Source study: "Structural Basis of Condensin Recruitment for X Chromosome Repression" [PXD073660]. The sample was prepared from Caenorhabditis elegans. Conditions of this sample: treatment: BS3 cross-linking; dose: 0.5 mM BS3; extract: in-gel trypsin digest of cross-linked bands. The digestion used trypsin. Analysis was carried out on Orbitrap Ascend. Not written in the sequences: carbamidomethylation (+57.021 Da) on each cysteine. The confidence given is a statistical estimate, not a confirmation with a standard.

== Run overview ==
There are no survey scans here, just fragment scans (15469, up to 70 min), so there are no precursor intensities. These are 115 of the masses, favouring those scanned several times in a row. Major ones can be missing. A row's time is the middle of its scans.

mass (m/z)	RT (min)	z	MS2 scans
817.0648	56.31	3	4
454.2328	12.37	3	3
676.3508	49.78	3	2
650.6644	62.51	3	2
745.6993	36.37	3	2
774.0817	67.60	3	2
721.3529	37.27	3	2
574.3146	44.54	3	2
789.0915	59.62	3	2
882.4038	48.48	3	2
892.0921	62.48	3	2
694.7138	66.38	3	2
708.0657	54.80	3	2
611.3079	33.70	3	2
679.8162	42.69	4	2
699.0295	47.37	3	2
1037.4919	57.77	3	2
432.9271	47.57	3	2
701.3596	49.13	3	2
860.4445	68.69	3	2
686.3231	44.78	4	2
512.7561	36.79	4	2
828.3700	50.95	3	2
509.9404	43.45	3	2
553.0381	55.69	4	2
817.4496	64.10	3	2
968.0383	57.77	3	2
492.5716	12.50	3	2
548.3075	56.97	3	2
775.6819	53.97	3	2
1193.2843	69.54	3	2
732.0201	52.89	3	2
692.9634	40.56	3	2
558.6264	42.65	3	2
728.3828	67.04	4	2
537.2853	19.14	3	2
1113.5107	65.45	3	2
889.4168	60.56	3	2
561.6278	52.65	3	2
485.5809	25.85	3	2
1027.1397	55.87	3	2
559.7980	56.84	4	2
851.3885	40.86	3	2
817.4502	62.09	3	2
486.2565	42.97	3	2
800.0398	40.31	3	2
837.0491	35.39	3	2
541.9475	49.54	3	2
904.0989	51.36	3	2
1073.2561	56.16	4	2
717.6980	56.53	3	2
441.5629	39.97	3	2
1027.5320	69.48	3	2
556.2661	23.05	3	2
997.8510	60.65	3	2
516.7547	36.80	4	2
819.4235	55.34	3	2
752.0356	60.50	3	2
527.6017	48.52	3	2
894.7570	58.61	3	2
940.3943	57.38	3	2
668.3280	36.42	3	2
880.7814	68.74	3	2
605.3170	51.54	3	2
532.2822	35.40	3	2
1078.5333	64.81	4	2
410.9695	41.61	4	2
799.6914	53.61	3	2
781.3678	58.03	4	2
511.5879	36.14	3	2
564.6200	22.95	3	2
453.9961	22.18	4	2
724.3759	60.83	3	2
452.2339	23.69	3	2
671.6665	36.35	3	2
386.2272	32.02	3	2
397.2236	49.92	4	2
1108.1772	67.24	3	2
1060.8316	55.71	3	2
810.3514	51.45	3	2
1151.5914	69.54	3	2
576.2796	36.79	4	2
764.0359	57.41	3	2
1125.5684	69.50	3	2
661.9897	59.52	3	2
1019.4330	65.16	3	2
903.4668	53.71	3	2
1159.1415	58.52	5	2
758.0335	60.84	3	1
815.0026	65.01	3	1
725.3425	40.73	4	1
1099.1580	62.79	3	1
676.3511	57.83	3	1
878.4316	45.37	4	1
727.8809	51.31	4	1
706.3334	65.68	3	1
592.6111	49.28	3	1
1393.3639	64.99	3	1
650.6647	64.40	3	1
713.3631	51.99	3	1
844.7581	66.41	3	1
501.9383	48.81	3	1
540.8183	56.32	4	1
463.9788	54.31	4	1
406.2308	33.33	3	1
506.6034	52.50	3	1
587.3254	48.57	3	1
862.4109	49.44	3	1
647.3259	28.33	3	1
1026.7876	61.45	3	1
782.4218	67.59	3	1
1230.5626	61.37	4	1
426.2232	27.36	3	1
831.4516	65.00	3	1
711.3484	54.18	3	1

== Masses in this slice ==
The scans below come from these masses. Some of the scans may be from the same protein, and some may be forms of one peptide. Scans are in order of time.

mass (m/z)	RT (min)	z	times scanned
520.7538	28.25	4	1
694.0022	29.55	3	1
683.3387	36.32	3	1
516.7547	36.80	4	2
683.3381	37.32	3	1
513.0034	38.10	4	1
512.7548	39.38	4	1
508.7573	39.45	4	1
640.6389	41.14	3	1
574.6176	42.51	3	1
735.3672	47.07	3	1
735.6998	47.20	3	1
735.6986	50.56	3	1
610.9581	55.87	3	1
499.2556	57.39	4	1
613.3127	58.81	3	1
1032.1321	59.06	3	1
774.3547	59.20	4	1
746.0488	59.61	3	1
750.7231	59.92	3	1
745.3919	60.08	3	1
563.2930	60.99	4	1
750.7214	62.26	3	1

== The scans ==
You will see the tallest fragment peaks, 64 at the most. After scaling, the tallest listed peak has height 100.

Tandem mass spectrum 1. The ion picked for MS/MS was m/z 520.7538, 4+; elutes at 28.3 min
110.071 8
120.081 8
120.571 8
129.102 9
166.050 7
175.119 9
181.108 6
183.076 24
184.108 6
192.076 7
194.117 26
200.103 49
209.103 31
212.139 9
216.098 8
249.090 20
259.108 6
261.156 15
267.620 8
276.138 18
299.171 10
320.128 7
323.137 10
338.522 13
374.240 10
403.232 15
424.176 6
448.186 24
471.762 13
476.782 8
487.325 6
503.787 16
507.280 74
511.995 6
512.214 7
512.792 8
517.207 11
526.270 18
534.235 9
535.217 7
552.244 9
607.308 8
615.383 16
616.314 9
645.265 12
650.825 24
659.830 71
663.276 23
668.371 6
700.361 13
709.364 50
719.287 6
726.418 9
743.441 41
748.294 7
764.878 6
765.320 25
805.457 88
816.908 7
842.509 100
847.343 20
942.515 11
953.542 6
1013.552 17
Best candidate: M(ox)TAQSQVSW(diox)AHPEYIKR [90%]
Peaks accounted for:
| m/z | ion |
|---|---|
| 110.071 | immonium H |
| 175.119 | y1 |
| 181.108 | internal AH-CO |
| 200.103 | internal AQ |
| 209.103 | internal AH |
| 216.098 | internal QS |
| 249.090 | b2 |
| 320.128 | b3 |
| 338.522 | y8+++ |
| 403.232 | y6++ |
| 448.186 | b4 |
| 471.762 | y7++ |
| 507.280 | y8++ |
| 517.207 | b5-H2O |
| 535.217 | b5 |
| 607.308 | y9-H2O++ |
| 616.314 | y9++ |
| 645.265 | b6-H2O |
| 650.825 | y10-H2O++ |
| 659.830 | y10++ |
| 663.276 | b6 |
| 700.361 | y11-H2O++ |
| 709.364 | y11++ |
| 764.878 | y12-NH3++ |
| 805.457 | y6 |
| 816.908 | y13++ |
| 942.515 | y7 |
| 1013.552 | y8 |

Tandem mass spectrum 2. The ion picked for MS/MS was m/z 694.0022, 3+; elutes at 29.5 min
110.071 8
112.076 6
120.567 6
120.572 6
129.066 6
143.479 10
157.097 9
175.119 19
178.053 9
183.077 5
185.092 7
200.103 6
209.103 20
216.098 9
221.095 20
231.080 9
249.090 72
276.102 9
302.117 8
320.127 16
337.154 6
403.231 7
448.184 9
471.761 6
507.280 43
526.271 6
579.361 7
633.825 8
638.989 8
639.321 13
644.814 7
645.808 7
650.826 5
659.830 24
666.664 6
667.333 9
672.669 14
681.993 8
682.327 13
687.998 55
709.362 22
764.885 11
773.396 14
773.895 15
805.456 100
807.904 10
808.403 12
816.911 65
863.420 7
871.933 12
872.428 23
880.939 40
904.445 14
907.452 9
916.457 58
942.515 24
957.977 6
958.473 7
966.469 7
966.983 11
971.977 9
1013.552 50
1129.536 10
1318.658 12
Same neutral mass as scan 1, at another charge. Recurring here: that scan's y6++, y7, y7++, y8, y8++, y10++, y11++ and y13++.
Best candidate: M(ox)TAQSQVSW(diox)AHPEYIKR [90%]
Peaks accounted for:
| m/z | ion |
|---|---|
| 110.071 | immonium H |
| 175.119 | y1 |
| 185.092 | b2-CH4SO |
| 200.103 | internal AQ |
| 209.103 | internal AH |
| 216.098 | internal QS |
| 221.095 | a2 |
| 231.080 | b2-H2O |
| 249.090 | b2 |
| 302.117 | b3-H2O |
| 320.127 | b3 |
| 403.231 | y6++ |
| 448.184 | b4 |
| 471.761 | y7++ |
| 507.280 | y8++ |
| 579.361 | y4 |
| 650.826 | y10-H2O++ |
| 659.830 | y10++ |
| 672.669 | p-CH4SO+++ |
| 687.998 | p-H2O+++ |
| 709.362 | y11++ |
| 764.885 | y12-NH3++ |
| 773.396 | y12++ |
| 773.895 | y12++ 13C |
| 805.456 | y6 |
| 807.904 | y13-H2O++ |
| 808.403 | y13-NH3++ |
| 816.911 | y13++ |
| 871.933 | y14-H2O++ |
| 872.428 | y14-NH3++ |
| 880.939 | y14++ |
| 907.452 | y15-H2O++ |
| 916.457 | y15++ |
| 942.515 | y7 |
| 957.977 | y16-H2O++ |
| 958.473 | y16-NH3++ |
| 966.983 | y16++ |
| 1013.552 | y8 |
| 1318.658 | y10 |

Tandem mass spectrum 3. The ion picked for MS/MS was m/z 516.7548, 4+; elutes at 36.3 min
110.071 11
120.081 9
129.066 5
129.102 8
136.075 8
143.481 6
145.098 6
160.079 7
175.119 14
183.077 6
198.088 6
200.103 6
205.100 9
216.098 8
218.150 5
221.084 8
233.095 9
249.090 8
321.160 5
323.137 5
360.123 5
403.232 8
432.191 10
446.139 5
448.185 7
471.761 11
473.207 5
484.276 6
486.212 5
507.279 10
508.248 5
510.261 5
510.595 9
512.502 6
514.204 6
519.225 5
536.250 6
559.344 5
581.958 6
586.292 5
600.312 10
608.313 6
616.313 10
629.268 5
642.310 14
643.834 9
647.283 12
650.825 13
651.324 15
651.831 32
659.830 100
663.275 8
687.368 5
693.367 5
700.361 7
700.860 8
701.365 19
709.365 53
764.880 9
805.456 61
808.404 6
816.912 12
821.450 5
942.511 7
Relative to scan 2, the neutral mass is about 15.99 Da lighter. The peaks in common include scan 2's y6, y6++, y7, y7++, y8++, y10++, y11++ and y13++. Moved by the same mass: scan 2's b2 to 233.095, b4 to 432.191.
Best candidate: MTAQSQVSW(diox)AHPEYIKR [90%]
Peaks accounted for:
| m/z | ion |
|---|---|
| 110.071 | immonium H |
| 136.075 | immonium Y |
| 175.119 | y1 |
| 198.088 | internal QS-H2O |
| 200.103 | internal AQ |
| 205.100 | a2 |
| 216.098 | internal QS |
| 233.095 | b2 |
| 403.232 | y6++ |
| 432.191 | b4 |
| 471.761 | y7++ |
| 507.279 | y8++ |
| 512.502 | p-NH3++++ |
| 514.204 | internal SW(diox)AH |
| 519.225 | b5 |
| 616.313 | y9++ |
| 629.268 | b6-H2O |
| 647.283 | b6 |
| 650.825 | y10-H2O++ |
| 651.324 | y10-H2O++ 13C |
| 659.830 | y10++ |
| 700.361 | y11-H2O++ |
| 700.860 | y11-H2O++ 13C |
| 709.365 | y11++ |
| 764.880 | y12-NH3++ |
| 805.456 | y6 |
| 808.404 | y13-NH3++ |
| 816.912 | y13++ |
| 942.511 | y7 |

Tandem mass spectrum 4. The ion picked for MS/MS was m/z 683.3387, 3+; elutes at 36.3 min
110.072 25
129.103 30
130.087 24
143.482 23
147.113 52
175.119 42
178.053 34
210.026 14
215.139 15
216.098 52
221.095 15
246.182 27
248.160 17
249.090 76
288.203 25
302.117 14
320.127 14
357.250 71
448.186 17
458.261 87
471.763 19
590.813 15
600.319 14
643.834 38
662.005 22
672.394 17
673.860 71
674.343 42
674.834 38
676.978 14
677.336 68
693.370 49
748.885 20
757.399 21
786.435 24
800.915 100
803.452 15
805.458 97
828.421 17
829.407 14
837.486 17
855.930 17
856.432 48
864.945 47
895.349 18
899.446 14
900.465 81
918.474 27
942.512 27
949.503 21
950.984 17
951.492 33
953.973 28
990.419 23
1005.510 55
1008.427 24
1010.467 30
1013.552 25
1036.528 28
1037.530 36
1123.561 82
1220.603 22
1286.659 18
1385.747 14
Against scan 2, the neutral mass is about 31.99 Da lighter. Recurring here: that scan's b2, b3, b4, y1, y6, y7, y7++ and y8. Shifted by that mass, divided by the ion's charge: that scan's y10 to 1286.659, y10++ to 643.834, y11++ to 693.370, y12++ to 757.399, y13++ to 800.915.
Best candidate: M(ox)TAQSQVSWAHPEYIKR [99%]
Peaks accounted for:
| m/z | ion |
|---|---|
| 110.072 | immonium H |
| 175.119 | y1 |
| 216.098 | internal QS |
| 221.095 | a2 |
| 249.090 | b2 |
| 302.117 | b3-H2O |
| 320.127 | b3 |
| 448.186 | b4 |
| 471.763 | y7++ |
| 600.319 | y9++ |
| 643.834 | y10++ |
| 662.005 | p-CH4SO+++ |
| 677.336 | p-H2O+++ |
| 693.370 | y11++ |
| 748.885 | y12-NH3++ |
| 757.399 | y12++ |
| 800.915 | y13++ |
| 805.458 | y6 |
| 856.432 | y14-NH3++ |
| 864.945 | y14++ |
| 900.465 | y15++ |
| 942.512 | y7 |
| 950.984 | y16++ |
| 951.492 | y16++ 13C |
| 1013.552 | y8 |
| 1286.659 | y10 |

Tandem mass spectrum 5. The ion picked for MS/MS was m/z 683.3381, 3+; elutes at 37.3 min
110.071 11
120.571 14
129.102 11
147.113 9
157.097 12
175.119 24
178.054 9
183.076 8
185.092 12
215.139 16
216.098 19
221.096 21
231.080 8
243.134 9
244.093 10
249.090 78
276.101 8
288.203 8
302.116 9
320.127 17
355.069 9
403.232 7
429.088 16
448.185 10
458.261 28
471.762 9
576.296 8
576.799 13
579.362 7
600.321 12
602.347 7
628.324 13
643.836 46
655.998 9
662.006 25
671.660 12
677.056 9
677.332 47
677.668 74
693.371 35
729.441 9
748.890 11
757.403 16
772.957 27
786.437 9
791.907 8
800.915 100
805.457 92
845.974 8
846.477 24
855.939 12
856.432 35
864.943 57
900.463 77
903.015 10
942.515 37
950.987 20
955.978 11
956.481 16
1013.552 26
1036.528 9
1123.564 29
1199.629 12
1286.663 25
The same precursor as scan 4. Shared peaks include that scan's y10, y10++, y11++, y12++, y13++, y14++, y15++ and y16++.
Best candidate: M(ox)TAQSQVSWAHPEYIKR [99%]
Peaks accounted for:
| m/z | ion |
|---|---|
| 110.071 | immonium H |
| 175.119 | y1 |
| 185.092 | b2-CH4SO |
| 216.098 | internal QS |
| 221.096 | a2 |
| 231.080 | b2-H2O |
| 249.090 | b2 |
| 302.116 | b3-H2O |
| 320.127 | b3 |
| 403.232 | y6++ |
| 448.185 | b4 |
| 471.762 | y7++ |
| 579.362 | y4 |
| 600.321 | y9++ |
| 643.836 | y10++ |
| 662.006 | p-CH4SO+++ |
| 677.332 | p-H2O+++ |
| 677.668 | p-NH3+++ |
| 693.371 | y11++ |
| 748.890 | y12-NH3++ |
| 757.403 | y12++ |
| 791.907 | y13-H2O++ |
| 800.915 | y13++ |
| 805.457 | y6 |
| 855.939 | y14-H2O++ |
| 856.432 | y14-NH3++ |
| 864.943 | y14++ |
| 900.463 | y15++ |
| 942.515 | y7 |
| 950.987 | y16++ |
| 1013.552 | y8 |
| 1199.629 | y9 |
| 1286.663 | y10 |

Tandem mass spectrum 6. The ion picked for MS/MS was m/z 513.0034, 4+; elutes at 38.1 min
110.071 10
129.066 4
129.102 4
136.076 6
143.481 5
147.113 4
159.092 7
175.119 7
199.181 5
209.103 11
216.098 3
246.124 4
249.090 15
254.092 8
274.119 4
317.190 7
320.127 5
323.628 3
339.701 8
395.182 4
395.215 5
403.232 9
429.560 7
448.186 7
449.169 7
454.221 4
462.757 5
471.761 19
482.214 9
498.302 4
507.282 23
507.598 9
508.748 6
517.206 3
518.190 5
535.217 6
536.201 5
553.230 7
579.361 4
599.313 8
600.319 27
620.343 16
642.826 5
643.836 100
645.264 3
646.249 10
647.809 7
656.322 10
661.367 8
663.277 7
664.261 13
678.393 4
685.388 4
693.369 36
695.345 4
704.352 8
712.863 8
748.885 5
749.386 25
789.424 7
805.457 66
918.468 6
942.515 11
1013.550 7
Best candidate: M(ox)TAQSQVSWAHPEYIKR as its M+1 isotope [50%]; or M(ox)TAQSQ(deam)VSWAHPEYIKR [20%]; or M(ox)TAQ(deam)SQVSWAHPEYIKR [20%]
Peaks accounted for (best match):
| m/z | ion |
|---|---|
| 110.071 | immonium H |
| 136.076 | immonium Y |
| 159.092 | immonium W |
| 175.119 | y1 |
| 209.103 | internal AH |
| 216.098 | internal QS |
| 246.124 | internal SW-CO |
| 249.090 | b2 |
| 274.119 | internal SW |
| 320.127 | b3 |
| 395.182 | internal WAH |
| 403.232 | y6++ |
| 429.560 | y10+++ |
| 448.186 | b4 |
| 462.757 | y7-H2O++ |
| 471.761 | y7++ |
| 482.214 | internal SWAH |
| 507.282 | y8++ |
| 517.206 | b5-H2O |
| 518.190 | b5-NH3 |
| 535.217 | b5 |
| 579.361 | y4 |
| 600.319 | y9++ |
| 643.836 | y10++ |
| 645.264 | b6-H2O |
| 646.249 | b6-NH3 |
| 663.277 | b6 |
| 693.369 | y11++ |
| 748.885 | y12-NH3++ |
| 749.386 | y12-NH3++ 13C |
| 805.457 | y6 |
| 942.515 | y7 |
| 1013.550 | y8 |

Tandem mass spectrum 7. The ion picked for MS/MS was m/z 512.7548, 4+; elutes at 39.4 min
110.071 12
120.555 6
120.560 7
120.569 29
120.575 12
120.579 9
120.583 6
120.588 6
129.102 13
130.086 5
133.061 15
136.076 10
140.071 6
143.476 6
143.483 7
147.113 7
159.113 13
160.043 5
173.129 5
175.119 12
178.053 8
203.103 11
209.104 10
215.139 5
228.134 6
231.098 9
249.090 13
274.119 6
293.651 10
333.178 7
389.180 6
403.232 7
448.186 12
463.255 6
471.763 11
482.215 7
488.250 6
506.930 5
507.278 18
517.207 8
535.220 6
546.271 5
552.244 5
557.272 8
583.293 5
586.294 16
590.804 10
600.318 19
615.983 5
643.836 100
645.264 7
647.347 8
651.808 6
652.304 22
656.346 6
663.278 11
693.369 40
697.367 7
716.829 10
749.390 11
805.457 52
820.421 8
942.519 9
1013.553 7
Same neutral mass as scan 5, at another charge, but 2 min later. The peaks in common include scan 5's y6, y6++, y7, y7++, y8, y9++, y10++ and y11++.
Best candidate: M(ox)TAQSQVSWAHPEYIKR [99%]
Peaks accounted for:
| m/z | ion |
|---|---|
| 110.071 | immonium H |
| 136.076 | immonium Y |
| 175.119 | y1 |
| 209.104 | internal AH |
| 228.134 | internal QV |
| 249.090 | b2 |
| 274.119 | internal SW |
| 403.232 | y6++ |
| 448.186 | b4 |
| 471.763 | y7++ |
| 482.215 | internal SWAH |
| 507.278 | y8++ |
| 517.207 | b5-H2O |
| 535.220 | b5 |
| 600.318 | y9++ |
| 643.836 | y10++ |
| 645.264 | b6-H2O |
| 663.278 | b6 |
| 693.369 | y11++ |
| 805.457 | y6 |
| 942.519 | y7 |
| 1013.553 | y8 |

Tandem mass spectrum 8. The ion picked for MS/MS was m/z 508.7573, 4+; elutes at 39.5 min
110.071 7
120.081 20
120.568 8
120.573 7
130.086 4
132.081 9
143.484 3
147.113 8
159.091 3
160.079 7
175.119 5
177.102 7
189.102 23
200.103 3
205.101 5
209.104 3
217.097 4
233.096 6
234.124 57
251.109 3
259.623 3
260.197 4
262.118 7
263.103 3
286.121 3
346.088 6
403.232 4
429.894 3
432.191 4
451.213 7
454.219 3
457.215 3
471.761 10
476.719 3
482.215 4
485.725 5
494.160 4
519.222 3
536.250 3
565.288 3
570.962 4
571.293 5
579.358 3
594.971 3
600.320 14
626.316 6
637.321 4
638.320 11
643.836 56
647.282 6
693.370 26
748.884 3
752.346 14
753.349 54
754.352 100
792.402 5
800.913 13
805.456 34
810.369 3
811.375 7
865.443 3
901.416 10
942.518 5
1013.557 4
Against scan 7, the neutral mass is about 15.99 Da lighter. Recurring here: scan 7's y6, y6++, y7, y7++, y8, y9++, y10++ and y11++. Moved by the same mass: that scan's b2 to 233.096, b4 to 432.191, b5 to 519.222, b6 to 647.282.
Best candidate: MTAQSQVSWAHPEYIKR [99%]
Peaks accounted for:
| m/z | ion |
|---|---|
| 110.071 | immonium H |
| 159.091 | immonium W |
| 175.119 | y1 |
| 205.101 | a2 |
| 233.096 | b2 |
| 286.121 | b3-H2O |
| 403.232 | y6++ |
| 432.191 | b4 |
| 471.761 | y7++ |
| 482.215 | internal SWAH |
| 519.222 | b5 |
| 579.358 | y4 |
| 600.320 | y9++ |
| 643.836 | y10++ |
| 647.282 | b6 |
| 693.370 | y11++ |
| 748.884 | y12-NH3++ |
| 792.402 | y13-NH3++ |
| 800.913 | y13++ |
| 805.456 | y6 |
| 942.518 | y7 |
| 1013.557 | y8 |

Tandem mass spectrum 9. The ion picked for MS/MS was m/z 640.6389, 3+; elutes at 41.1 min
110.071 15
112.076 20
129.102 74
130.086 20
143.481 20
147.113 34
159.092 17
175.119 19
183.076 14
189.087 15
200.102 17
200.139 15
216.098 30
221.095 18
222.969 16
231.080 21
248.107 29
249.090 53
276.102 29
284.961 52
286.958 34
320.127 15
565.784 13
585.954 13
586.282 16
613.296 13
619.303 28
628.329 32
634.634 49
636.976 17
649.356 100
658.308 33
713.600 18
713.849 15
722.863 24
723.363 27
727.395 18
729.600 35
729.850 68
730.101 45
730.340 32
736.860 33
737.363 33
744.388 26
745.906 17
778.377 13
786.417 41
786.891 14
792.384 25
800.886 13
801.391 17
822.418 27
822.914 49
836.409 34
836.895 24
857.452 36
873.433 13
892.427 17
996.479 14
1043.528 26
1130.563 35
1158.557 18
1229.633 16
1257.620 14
Relative to scan 5, the neutral mass is about 128.10 Da lighter. Recurring here: scan 5's b2 and b3. Shifted by that mass, divided by the ion's charge: scan 5's y13++ to 736.860 (y12++ here), y14++ to 800.886 (y13++ here), y15++ to 836.409 (y14++ here).
Best candidate: M(ox)TAQS(fo)QVSWAHPEYIK [85%]
Peaks accounted for:
| m/z | ion |
|---|---|
| 110.071 | immonium H |
| 129.102 | y1-H2O |
| 130.086 | y1-NH3 |
| 147.113 | y1 |
| 159.092 | immonium W |
| 221.095 | a2 |
| 231.080 | b2-H2O |
| 249.090 | b2 |
| 320.127 | b3 |
| 565.784 | y9++ |
| 619.303 | p-CH4SO+++ |
| 634.634 | p-H2O+++ |
| 649.356 | y5 |
| 736.860 | y12++ |
| 737.363 | y12++ 13C |
| 786.417 | y6 |
| 792.384 | y13-NH3++ |
| 800.886 | y13++ |
| 801.391 | y13++ 13C |
| 836.409 | y14++ |
| 857.452 | y7 |
| 1043.528 | y8 |
| 1130.563 | y9 |
| 1229.633 | y10 |

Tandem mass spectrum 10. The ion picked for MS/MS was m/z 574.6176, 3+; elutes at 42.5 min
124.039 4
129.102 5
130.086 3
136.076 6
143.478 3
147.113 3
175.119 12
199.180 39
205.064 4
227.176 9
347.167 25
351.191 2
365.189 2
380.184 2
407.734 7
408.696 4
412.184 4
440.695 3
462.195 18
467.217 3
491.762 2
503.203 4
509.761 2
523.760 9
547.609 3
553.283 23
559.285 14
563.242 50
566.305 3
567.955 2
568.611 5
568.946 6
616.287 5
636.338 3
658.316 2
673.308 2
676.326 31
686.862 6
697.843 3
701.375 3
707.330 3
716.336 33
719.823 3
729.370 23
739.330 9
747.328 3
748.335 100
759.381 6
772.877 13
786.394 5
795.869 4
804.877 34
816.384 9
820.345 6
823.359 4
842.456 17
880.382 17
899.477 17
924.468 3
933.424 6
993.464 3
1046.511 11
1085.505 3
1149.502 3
Best candidate: IIGRCEIGM(ox)LTDGDR [99%]
Peaks accounted for:
| m/z | ion |
|---|---|
| 175.119 | y1 |
| 199.180 | a2 |
| 205.064 | internal GM(ox) |
| 227.176 | b2 |
| 347.167 | y3 |
| 365.189 | b6++ |
| 380.184 | y7-CH4SO++ |
| 408.696 | y8-CH4SO++ |
| 412.184 | y7++ |
| 440.695 | y8++ |
| 462.195 | y4 |
| 503.203 | internal GRCE |
| 523.760 | b9++ |
| 553.283 | p-CH4SO+++ |
| 563.242 | y5 |
| 568.611 | p-H2O+++ |
| 568.946 | p-H2O+++ 13C |
| 658.316 | y6-H2O |
| 676.326 | y6 |
| 701.375 | a6 |
| 716.336 | y13-CH4SO++ |
| 719.823 | y12++ |
| 729.370 | b6 |
| 739.330 | y13-H2O++ |
| 748.335 | y13++ |
| 772.877 | y14-CH4SO++ |
| 795.869 | y14-H2O++ |
| 804.877 | y14++ |
| 816.384 | y8-CH4SO |
| 823.359 | y7 |
| 842.456 | b7 |
| 880.382 | y8 |
| 899.477 | b8 |
| 993.464 | y9 |
| 1046.511 | b9 |

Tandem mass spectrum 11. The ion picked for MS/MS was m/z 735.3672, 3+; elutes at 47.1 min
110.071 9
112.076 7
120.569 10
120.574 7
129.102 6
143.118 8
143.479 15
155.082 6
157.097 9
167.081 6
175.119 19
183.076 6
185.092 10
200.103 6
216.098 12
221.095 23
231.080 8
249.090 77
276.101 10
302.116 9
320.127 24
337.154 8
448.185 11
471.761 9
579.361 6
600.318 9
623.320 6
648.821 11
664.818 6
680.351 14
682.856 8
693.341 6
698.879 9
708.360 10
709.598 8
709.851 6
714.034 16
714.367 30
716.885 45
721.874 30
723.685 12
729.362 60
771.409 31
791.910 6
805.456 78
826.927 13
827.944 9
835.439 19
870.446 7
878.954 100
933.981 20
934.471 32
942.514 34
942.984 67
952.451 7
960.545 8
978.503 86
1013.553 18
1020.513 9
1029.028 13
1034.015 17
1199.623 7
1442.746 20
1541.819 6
Compared with scan 4, this peptide measures about 156.09 Da heavier. Recurring here: that scan's b2, b3, b4 and y1. Moved by the same mass, divided by the ion's charge: that scan's y10 to 1442.746 (y11 here), y10++ to 721.874 (y11++ here), y11++ to 771.409 (y12++ here), y12++ to 835.439 (y13++ here), y13++ to 878.954 (y14++ here).
Best candidate: M(ox)TAQSQVSWAHPEYIKRR [90%]
Peaks accounted for:
| m/z | ion |
|---|---|
| 110.071 | immonium H |
| 175.119 | y1 |
| 185.092 | b2-CH4SO |
| 200.103 | internal AQ |
| 221.095 | a2 |
| 231.080 | b2-H2O |
| 249.090 | b2 |
| 302.116 | b3-H2O |
| 320.127 | b3 |
| 448.185 | b4 |
| 714.034 | p-CH4SO+++ |
| 714.367 | p-CH4SO+++ 13C |
| 721.874 | y11++ |
| 729.362 | p-H2O+++ |
| 771.409 | y12++ |
| 826.927 | y13-NH3++ |
| 835.439 | y13++ |
| 870.446 | y14-NH3++ |
| 878.954 | y14++ |
| 933.981 | y15-H2O++ |
| 934.471 | y15-NH3++ |
| 942.984 | y15++ |
| 978.503 | y16++ |
| 1020.513 | y17-NH3++ |
| 1029.028 | y17++ |
| 1442.746 | y11 |
| 1541.819 | y12 |

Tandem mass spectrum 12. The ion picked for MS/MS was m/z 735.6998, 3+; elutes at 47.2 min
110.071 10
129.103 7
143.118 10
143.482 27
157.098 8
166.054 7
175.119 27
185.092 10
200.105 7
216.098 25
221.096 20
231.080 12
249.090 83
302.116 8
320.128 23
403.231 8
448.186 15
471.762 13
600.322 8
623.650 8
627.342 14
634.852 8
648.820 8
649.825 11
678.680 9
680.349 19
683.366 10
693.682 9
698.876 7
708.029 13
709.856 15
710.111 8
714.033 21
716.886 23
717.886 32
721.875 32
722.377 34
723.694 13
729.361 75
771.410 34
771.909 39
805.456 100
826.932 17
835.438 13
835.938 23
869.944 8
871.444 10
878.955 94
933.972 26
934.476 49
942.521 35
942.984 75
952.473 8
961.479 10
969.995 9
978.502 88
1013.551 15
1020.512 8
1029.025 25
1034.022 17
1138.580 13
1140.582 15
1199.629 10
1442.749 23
Best candidate: M(ox)TAQSQVSWAHPEYIKRR as its M+1 isotope [90%]
Peaks accounted for:
| m/z | ion |
|---|---|
| 110.071 | immonium H |
| 175.119 | y1 |
| 221.096 | a2 |
| 231.080 | b2-H2O |
| 249.090 | b2 |
| 302.116 | b3-H2O |
| 320.128 | b3 |
| 448.186 | b4 |
| 714.033 | p-CH4SO+++ |
| 721.875 | y11++ |
| 722.377 | y11++ 13C |
| 729.361 | p-H2O+++ |
| 771.410 | y12++ |
| 771.909 | y12++ 13C |
| 826.932 | y13-NH3++ |
| 835.438 | y13++ |
| 835.938 | y13++ 13C |
| 869.944 | y14-H2O++ |
| 878.955 | y14++ |
| 933.972 | y15-H2O++ |
| 934.476 | y15-NH3++ |
| 942.984 | y15++ |
| 969.995 | y16-NH3++ |
| 978.502 | y16++ |
| 1020.512 | y17-NH3++ |
| 1029.025 | y17++ |
| 1442.749 | y11 |

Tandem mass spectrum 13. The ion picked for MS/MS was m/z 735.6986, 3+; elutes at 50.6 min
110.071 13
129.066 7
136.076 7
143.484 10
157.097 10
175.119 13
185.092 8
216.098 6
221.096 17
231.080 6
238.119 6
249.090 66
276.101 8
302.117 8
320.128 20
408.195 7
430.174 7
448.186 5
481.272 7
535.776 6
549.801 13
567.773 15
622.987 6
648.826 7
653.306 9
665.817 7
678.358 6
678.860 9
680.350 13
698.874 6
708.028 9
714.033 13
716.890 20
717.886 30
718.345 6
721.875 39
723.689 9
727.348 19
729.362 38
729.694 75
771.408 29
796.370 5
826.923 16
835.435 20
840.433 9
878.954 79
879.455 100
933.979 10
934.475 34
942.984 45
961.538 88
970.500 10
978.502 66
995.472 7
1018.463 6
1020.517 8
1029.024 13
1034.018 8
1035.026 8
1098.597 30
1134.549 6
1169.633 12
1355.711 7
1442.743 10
Best candidate: M(ox)TAQSQVSWAHPEYIKRR as its M+1 isotope [90%]
Peaks accounted for:
| m/z | ion |
|---|---|
| 110.071 | immonium H |
| 136.076 | immonium Y |
| 175.119 | y1 |
| 221.096 | a2 |
| 231.080 | b2-H2O |
| 249.090 | b2 |
| 302.117 | b3-H2O |
| 320.128 | b3 |
| 430.174 | b4-H2O |
| 448.186 | b4 |
| 481.272 | y7++ |
| 549.801 | y8++ |
| 678.358 | y10++ |
| 678.860 | y10++ 13C |
| 714.033 | p-CH4SO+++ |
| 721.875 | y11++ |
| 729.362 | p-H2O+++ |
| 729.694 | p-NH3+++ |
| 771.408 | y12++ |
| 826.923 | y13-NH3++ |
| 835.435 | y13++ |
| 878.954 | y14++ |
| 879.455 | y14++ 13C |
| 933.979 | y15-H2O++ |
| 934.475 | y15-NH3++ |
| 942.984 | y15++ |
| 961.538 | y7 |
| 978.502 | y16++ |
| 1020.517 | y17-NH3++ |
| 1029.024 | y17++ |
| 1098.597 | y8 |
| 1169.633 | y9 |
| 1355.711 | y10 |
| 1442.743 | y11 |

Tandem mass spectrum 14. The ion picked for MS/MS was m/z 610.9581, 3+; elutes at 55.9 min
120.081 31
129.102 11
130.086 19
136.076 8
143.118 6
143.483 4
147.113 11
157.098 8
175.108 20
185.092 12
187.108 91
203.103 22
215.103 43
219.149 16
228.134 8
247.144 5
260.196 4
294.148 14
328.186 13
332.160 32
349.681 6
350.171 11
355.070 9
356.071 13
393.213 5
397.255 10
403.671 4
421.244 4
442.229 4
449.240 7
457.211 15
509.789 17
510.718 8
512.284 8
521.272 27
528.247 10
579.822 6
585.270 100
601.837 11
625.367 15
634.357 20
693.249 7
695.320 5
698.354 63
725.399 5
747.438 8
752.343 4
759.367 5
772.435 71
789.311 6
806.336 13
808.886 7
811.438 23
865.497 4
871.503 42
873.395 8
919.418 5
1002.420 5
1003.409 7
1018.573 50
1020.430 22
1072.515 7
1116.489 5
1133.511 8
Best candidate: DVLNSTENM(ox)LLGAYM(ox)K [99%]
Peaks accounted for:
| m/z | ion |
|---|---|
| 129.102 | y1-H2O |
| 130.086 | y1-NH3 |
| 136.076 | immonium Y |
| 147.113 | y1 |
| 187.108 | a2 |
| 215.103 | b2 |
| 228.134 | internal LN |
| 294.148 | y2 |
| 328.186 | b3 |
| 349.681 | y6++ |
| 393.213 | y3-CH4SO |
| 442.229 | b4 |
| 457.211 | y3 |
| 521.272 | y5-CH4SO |
| 528.247 | y4 |
| 585.270 | y5 |
| 634.357 | y6-CH4SO |
| 695.320 | y12++ |
| 698.354 | y6 |
| 747.438 | y7-CH4SO |
| 752.343 | y13++ |
| 808.886 | y14++ |
| 811.438 | y7 |
| 873.395 | b8 |
| 1002.420 | b9-H2O |
| 1003.409 | b9-NH3 |
| 1020.430 | b9 |
| 1072.515 | y9 |
| 1116.489 | b10-NH3 |
| 1133.511 | b10 |

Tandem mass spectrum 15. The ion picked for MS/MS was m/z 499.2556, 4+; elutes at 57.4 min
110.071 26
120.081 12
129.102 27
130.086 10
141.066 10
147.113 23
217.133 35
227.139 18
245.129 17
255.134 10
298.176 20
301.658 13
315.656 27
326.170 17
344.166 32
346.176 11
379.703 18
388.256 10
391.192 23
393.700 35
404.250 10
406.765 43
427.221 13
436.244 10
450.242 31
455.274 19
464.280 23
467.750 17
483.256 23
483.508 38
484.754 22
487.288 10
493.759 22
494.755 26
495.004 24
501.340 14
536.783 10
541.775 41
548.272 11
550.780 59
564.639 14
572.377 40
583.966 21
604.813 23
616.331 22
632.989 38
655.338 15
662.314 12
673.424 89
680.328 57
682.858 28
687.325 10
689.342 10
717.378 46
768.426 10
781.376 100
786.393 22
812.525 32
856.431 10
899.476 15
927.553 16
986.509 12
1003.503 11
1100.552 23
Best candidate: PFTFHGVISNITEM(ox)KEK [99%]
Peaks accounted for:
| m/z | ion |
|---|---|
| 110.071 | immonium H |
| 120.081 | immonium F |
| 129.102 | y1-H2O |
| 130.086 | y1-NH3 |
| 147.113 | y1 |
| 217.133 | a2 |
| 245.129 | b2 |
| 315.656 | b5++ |
| 344.166 | b6++ |
| 346.176 | b3 |
| 391.192 | y6++ |
| 393.700 | b7++ |
| 404.250 | y3 |
| 450.242 | b8++ |
| 483.256 | p-CH4SO++++ |
| 483.508 | p-CH4SO++++ 13C |
| 484.754 | b9-H2O++ |
| 487.288 | y4-CH4SO |
| 493.759 | b9++ |
| 494.755 | p-H2O++++ |
| 495.004 | p-NH3++++ |
| 541.775 | b10-H2O++ |
| 548.272 | y9++ |
| 550.780 | b10++ |
| 583.966 | y15+++ |
| 604.813 | y10++ |
| 616.331 | y5-CH4SO |
| 632.989 | y16+++ |
| 662.314 | y5-H2O |
| 680.328 | y5 |
| 682.858 | y12++ |
| 687.325 | b6 |
| 717.378 | y6-CH4SO |
| 781.376 | y6 |
| 786.393 | b7 |
| 899.476 | b8 |
| 986.509 | b9 |
| 1100.552 | b10 |

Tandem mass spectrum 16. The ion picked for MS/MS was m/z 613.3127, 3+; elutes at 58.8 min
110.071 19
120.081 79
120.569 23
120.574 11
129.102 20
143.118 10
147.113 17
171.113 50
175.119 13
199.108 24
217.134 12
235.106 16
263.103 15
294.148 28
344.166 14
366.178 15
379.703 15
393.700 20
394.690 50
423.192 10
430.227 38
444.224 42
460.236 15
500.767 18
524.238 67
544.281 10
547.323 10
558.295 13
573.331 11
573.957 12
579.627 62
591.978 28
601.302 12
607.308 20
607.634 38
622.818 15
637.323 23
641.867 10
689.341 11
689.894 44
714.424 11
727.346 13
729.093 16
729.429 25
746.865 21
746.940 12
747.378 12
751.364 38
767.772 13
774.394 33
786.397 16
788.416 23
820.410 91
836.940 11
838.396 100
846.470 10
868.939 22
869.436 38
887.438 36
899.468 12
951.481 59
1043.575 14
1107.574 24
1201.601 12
Best candidate: TPFTFHGVISNITEM(ox)K [99%]
Peaks accounted for:
| m/z | ion |
|---|---|
| 110.071 | immonium H |
| 120.081 | immonium F |
| 129.102 | y1-H2O |
| 147.113 | y1 |
| 171.113 | a2 |
| 199.108 | b2 |
| 294.148 | y2 |
| 366.178 | b6++ |
| 394.690 | b7++ |
| 423.192 | y3 |
| 444.224 | b8++ |
| 500.767 | b9++ |
| 524.238 | y4 |
| 544.281 | b10++ |
| 579.627 | y15+++ |
| 591.978 | p-CH4SO+++ |
| 601.302 | b11++ |
| 607.308 | p-H2O+++ |
| 607.634 | p-NH3+++ |
| 622.818 | y11++ |
| 637.323 | y5 |
| 751.364 | y6 |
| 774.394 | y7-CH4SO |
| 788.416 | y14-CH4SO++ |
| 820.410 | y14++ |
| 836.940 | y15-CH4SO++ |
| 838.396 | y7 |
| 868.939 | y15++ |
| 869.436 | b8-H2O |
| 887.438 | b8 |
| 951.481 | y8 |
| 1043.575 | y10-CH4SO |
| 1107.574 | y10 |
| 1201.601 | b11 |

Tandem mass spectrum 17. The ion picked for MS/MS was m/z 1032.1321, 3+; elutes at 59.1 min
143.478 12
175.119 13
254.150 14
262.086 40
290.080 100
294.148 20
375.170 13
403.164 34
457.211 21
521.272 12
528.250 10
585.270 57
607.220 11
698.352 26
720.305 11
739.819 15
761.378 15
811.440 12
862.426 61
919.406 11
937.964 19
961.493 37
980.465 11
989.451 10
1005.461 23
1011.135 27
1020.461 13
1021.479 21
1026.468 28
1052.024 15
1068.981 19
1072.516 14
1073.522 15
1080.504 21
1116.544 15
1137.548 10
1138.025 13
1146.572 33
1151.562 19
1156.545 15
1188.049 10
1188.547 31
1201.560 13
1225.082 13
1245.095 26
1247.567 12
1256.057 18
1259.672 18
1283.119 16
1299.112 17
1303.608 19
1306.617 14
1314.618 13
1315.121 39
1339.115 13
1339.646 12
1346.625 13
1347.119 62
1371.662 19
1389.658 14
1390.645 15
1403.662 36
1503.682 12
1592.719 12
Best candidate: CEIGM(ox)LTDGDRDVLNSTENMLLGAYM(diox)K [20%]; or CEIGM(ox)LTDGDRDVLNSTENM(diox)LLGAYMK [15%]
Too few site-determining ions to place the modification firmly.
Peaks accounted for (best match):
| m/z | ion |
|---|---|
| 262.086 | a2 |
| 290.080 | b2 |
| 375.170 | a3 |
| 403.164 | b3 |
| 528.250 | y9-NH3++ |
| 607.220 | b5 |
| 720.305 | b6 |
| 739.819 | b13++ |
| 1072.516 | y9 |
| 1073.522 | y9 13C |
| 1188.049 | y21++ |
| 1201.560 | y10 |
| 1247.567 | b22++ |
| 1314.618 | y24-CH4SO++ |
| 1346.625 | y24++ |
| 1503.682 | y13 |

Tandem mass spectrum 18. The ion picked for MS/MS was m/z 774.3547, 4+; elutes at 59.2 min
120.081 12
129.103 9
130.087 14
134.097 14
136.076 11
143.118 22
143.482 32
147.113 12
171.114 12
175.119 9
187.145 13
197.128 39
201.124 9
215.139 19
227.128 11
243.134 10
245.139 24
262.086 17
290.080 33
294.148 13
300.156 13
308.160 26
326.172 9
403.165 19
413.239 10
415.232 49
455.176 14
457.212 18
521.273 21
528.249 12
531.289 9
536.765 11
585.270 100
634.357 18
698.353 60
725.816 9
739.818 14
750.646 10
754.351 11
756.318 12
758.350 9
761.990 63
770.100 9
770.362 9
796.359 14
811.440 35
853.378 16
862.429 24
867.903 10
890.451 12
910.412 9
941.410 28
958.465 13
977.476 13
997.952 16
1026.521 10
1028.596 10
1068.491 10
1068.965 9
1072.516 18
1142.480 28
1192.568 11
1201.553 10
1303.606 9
Best candidate: CEIGMLTDGDRDVLNSTENM(diox)LLGAYM(ox)K [40%]
Peaks accounted for:
| m/z | ion |
|---|---|
| 129.103 | y1-H2O |
| 130.087 | y1-NH3 |
| 136.076 | immonium Y |
| 147.113 | y1 |
| 262.086 | a2 |
| 290.080 | b2 |
| 294.148 | y2 |
| 300.156 | internal EIG |
| 403.165 | b3 |
| 457.212 | y3 |
| 521.273 | y5-CH4SO |
| 528.249 | y4 |
| 585.270 | y5 |
| 634.357 | y6-CH4SO |
| 698.353 | y6 |
| 758.350 | p-CH4SO++++ |
| 770.100 | p-NH3++++ |
| 811.440 | y7 |
| 1142.480 | b20++ |

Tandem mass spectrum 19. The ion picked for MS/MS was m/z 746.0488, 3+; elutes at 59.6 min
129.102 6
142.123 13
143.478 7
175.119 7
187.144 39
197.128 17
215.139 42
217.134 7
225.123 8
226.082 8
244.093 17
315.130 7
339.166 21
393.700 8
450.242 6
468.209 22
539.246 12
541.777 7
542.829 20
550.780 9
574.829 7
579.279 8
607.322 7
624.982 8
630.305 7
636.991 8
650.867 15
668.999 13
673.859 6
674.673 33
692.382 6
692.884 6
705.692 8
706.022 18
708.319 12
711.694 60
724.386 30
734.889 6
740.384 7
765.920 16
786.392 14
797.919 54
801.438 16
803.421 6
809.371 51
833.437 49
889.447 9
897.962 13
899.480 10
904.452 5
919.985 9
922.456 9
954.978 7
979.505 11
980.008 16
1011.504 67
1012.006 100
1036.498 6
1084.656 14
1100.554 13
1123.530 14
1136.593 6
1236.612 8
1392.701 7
Best candidate: ITPFTFHGVISNITEM(ox)K(fo)EK [85%]
Peaks accounted for:
| m/z | ion |
|---|---|
| 129.102 | y1-H2O |
| 187.144 | a2 |
| 197.128 | b2-H2O |
| 215.139 | b2 |
| 579.279 | y4 |
| 630.305 | internal PFTFH |
| 674.673 | y17+++ |
| 708.319 | y5 |
| 809.371 | y6 |
| 889.447 | y15++ |
| 904.452 | y7-H2O |
| 922.456 | y7 |
| 979.505 | y17-CH4SO++ |
| 980.008 | y17-CH4SO++ 13C |
| 1011.504 | y17++ |
| 1012.006 | y17++ 13C |
| 1036.498 | y8 |
| 1123.530 | y9 |
| 1236.612 | y10 |
| 1392.701 | y12 |

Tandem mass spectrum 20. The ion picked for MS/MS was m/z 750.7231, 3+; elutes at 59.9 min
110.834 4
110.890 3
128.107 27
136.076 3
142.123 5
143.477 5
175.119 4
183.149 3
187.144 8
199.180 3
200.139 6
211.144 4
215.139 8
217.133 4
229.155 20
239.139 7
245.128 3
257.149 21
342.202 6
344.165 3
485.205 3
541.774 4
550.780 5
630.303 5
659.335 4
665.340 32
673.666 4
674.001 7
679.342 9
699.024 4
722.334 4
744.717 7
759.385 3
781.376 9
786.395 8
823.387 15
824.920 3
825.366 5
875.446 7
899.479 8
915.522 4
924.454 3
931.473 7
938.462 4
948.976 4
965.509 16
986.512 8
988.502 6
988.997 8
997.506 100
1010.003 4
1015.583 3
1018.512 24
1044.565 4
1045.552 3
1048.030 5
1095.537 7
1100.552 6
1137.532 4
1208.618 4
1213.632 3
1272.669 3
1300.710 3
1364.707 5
Best candidate: not identified

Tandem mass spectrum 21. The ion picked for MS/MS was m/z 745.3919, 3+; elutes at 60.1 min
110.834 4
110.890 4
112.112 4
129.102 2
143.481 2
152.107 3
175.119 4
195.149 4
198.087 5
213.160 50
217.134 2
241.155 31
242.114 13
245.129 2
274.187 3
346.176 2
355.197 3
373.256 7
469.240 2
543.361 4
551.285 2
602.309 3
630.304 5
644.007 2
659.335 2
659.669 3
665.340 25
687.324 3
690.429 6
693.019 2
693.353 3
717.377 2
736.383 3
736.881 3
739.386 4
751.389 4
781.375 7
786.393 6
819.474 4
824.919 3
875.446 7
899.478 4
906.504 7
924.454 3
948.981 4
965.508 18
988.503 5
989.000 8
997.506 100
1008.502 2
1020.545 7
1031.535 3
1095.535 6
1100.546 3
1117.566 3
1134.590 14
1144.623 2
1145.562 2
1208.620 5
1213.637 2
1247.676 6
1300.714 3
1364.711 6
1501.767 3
Best candidate: (+26)-ITPFTFHGVISNITEM(ox)KEK [85%]
Peaks accounted for:
| m/z | ion |
|---|---|
| 112.112 | a1 |
| 129.102 | y1-H2O |
| 213.160 | a2 |
| 217.134 | internal PF-CO |
| 241.155 | b2 |
| 245.129 | internal PF |
| 346.176 | internal TPF |
| 551.285 | y4 |
| 630.304 | internal PFTFH |
| 665.340 | y17+++ |
| 687.324 | internal PFTFHG |
| 717.377 | y6-CH4SO |
| 739.386 | p-H2O+++ |
| 751.389 | y13++ |
| 781.375 | y6 |
| 824.919 | y14++ |
| 875.446 | y15++ |
| 948.981 | y16++ |
| 965.508 | y17-CH4SO++ |
| 988.503 | y17-H2O++ |
| 989.000 | y17-NH3++ |
| 997.506 | y17++ |
| 1008.502 | y8 |
| 1031.535 | y9-CH4SO |
| 1095.535 | y9 |
| 1144.623 | y10-CH4SO |
| 1208.620 | y10 |
| 1300.714 | y12-CH4SO |
| 1364.711 | y12 |
| 1501.767 | y13 |

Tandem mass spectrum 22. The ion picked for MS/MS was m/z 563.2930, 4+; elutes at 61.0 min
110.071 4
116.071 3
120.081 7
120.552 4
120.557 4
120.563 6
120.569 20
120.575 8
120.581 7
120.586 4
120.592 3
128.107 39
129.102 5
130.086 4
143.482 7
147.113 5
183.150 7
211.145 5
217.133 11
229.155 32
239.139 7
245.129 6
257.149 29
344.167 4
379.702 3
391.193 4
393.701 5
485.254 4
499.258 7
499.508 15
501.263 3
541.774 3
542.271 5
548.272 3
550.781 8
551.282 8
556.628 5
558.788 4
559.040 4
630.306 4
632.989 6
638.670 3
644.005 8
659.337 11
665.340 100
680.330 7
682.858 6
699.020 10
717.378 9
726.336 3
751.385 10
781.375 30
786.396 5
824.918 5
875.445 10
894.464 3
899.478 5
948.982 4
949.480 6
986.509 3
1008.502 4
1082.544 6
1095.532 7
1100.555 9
Relative to scan 21, this peptide measures about 15.99 Da heavier. The peaks in common include that scan's y6, y8, y9, y13++, y14++, y15++, y16++ and y17+++. Moved by the same mass: that scan's b2 to 257.149.
Best candidate: (ac)-ITPFTFHGVISNITEM(ox)KEK [80%]
Peaks accounted for:
| m/z | ion |
|---|---|
| 110.071 | immonium H |
| 120.081 | immonium F |
| 128.107 | a1 |
| 129.102 | y1-H2O |
| 130.086 | y1-NH3 |
| 147.113 | y1 |
| 217.133 | internal PF-CO |
| 229.155 | a2 |
| 239.139 | b2-H2O |
| 245.129 | internal PF |
| 257.149 | b2 |
| 391.193 | y6++ |
| 499.258 | y17++++ |
| 499.508 | y17++++ 13C |
| 501.263 | b4 |
| 548.272 | y9++ |
| 551.282 | y4 |
| 558.788 | p-H2O++++ |
| 559.040 | p-NH3++++ |
| 630.306 | internal PFTFH |
| 632.989 | y16+++ |
| 665.340 | y17+++ |
| 680.330 | y5 |
| 682.858 | y12++ |
| 699.020 | y18+++ |
| 717.378 | y6-CH4SO |
| 751.385 | y13++ |
| 781.375 | y6 |
| 824.918 | y14++ |
| 875.445 | y15++ |
| 894.464 | y7 |
| 948.982 | y16++ |
| 949.480 | y16++ 13C |
| 1008.502 | y8 |
| 1095.532 | y9 |

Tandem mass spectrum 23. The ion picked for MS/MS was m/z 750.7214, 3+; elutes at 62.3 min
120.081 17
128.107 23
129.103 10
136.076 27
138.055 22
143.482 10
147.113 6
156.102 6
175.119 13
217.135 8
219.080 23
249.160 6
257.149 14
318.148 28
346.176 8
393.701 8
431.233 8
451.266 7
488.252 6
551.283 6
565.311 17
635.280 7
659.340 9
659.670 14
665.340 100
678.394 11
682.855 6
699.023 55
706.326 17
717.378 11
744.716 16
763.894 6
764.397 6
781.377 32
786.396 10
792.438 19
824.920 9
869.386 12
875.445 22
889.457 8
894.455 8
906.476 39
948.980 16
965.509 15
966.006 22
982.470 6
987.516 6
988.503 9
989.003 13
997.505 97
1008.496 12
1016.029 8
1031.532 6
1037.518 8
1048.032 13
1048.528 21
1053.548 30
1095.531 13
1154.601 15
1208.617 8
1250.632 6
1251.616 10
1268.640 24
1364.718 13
Compared with scan 21, the neutral mass is about 15.99 Da heavier. Shared peaks include that scan's y9, y10, y12, y14++, y15++, y16++, y17++ and y17+++. Shifted by that mass: scan 21's b2 to 257.149.
Best candidate: (ac)-ITPFTFHGVISNITEM(ox)KEK [90%]
Peaks accounted for:
| m/z | ion |
|---|---|
| 120.081 | immonium F |
| 128.107 | a1 |
| 129.103 | y1-H2O |
| 147.113 | y1 |
| 156.102 | b1 |
| 257.149 | b2 |
| 346.176 | internal TPF |
| 551.283 | y4 |
| 665.340 | y17+++ |
| 682.855 | y12++ |
| 699.023 | y18+++ |
| 717.378 | y6-CH4SO |
| 744.716 | p-H2O+++ |
| 781.377 | y6 |
| 824.920 | y14++ |
| 875.445 | y15++ |
| 894.455 | y7 |
| 948.980 | y16++ |
| 965.509 | y17-CH4SO++ |
| 966.006 | y17-CH4SO++ 13C |
| 988.503 | y17-H2O++ |
| 989.003 | y17-NH3++ |
| 997.505 | y17++ |
| 1008.496 | y8 |
| 1016.029 | y18-CH4SO++ |
| 1031.532 | y9-CH4SO |
| 1048.032 | y18++ |
| 1048.528 | y18++ 13C |
| 1095.531 | y9 |
| 1208.617 | y10 |
| 1364.718 | y12 |

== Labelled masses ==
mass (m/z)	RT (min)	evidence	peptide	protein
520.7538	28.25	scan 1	M(ox)TAQSQVSW(diox)AHPEYIKR	sdc-3
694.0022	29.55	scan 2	M(ox)TAQSQVSW(diox)AHPEYIKR	sdc-3
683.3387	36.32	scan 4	M(ox)TAQSQVSWAHPEYIKR	sdc-3
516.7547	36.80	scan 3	MTAQSQVSW(diox)AHPEYIKR	sdc-3
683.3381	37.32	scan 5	M(ox)TAQSQVSWAHPEYIKR	sdc-3
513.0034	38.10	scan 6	M(ox)TAQSQVSWAHPEYIKR as its M+1 isotope (modification uncertain)	sdc-3
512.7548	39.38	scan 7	M(ox)TAQSQVSWAHPEYIKR	sdc-3
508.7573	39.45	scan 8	MTAQSQVSWAHPEYIKR	sdc-3
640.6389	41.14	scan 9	M(ox)TAQS(fo)QVSWAHPEYIK	sdc-3
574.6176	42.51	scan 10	IIGRCEIGM(ox)LTDGDR	sdc-3
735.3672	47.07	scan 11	M(ox)TAQSQVSWAHPEYIKRR	sdc-3
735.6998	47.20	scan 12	M(ox)TAQSQVSWAHPEYIKRR as its M+1 isotope	sdc-3
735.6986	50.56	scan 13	M(ox)TAQSQVSWAHPEYIKRR as its M+1 isotope	sdc-3
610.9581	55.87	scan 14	DVLNSTENM(ox)LLGAYM(ox)K	sdc-3
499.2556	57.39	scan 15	PFTFHGVISNITEM(ox)KEK	sdc-3
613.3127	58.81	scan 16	TPFTFHGVISNITEM(ox)K	sdc-3
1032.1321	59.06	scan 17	CEIGM(ox)LTDGDRDVLNSTENMLLGAYM(diox)K (only a guess)	sdc-3, if the peptide is right
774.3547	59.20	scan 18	CEIGMLTDGDRDVLNSTENM(diox)LLGAYM(ox)K (only a guess)	sdc-3, if the peptide is right
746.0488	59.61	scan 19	ITPFTFHGVISNITEM(ox)K(fo)EK	sdc-3
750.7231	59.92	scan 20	unlabelled	-
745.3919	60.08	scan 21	(+26)-ITPFTFHGVISNITEM(ox)KEK	sdc-3
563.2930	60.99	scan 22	(ac)-ITPFTFHGVISNITEM(ox)KEK (uncertain)	sdc-3, if the peptide is right
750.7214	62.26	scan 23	(ac)-ITPFTFHGVISNITEM(ox)KEK	sdc-3

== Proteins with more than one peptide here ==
- Scans 1, 2, 3, 4, 5, 6, 7, 8, 9, 10, 11, 12, 13, 14, 15, 16, 19, 21 and 23: 8 peptides of Zinc finger protein sdc-3 (sdc-3, P34706). These scans cover residues 1910-1959 and 1964-1981 of its 2150 residues. Scans 17, 18 and 22 may belong here too.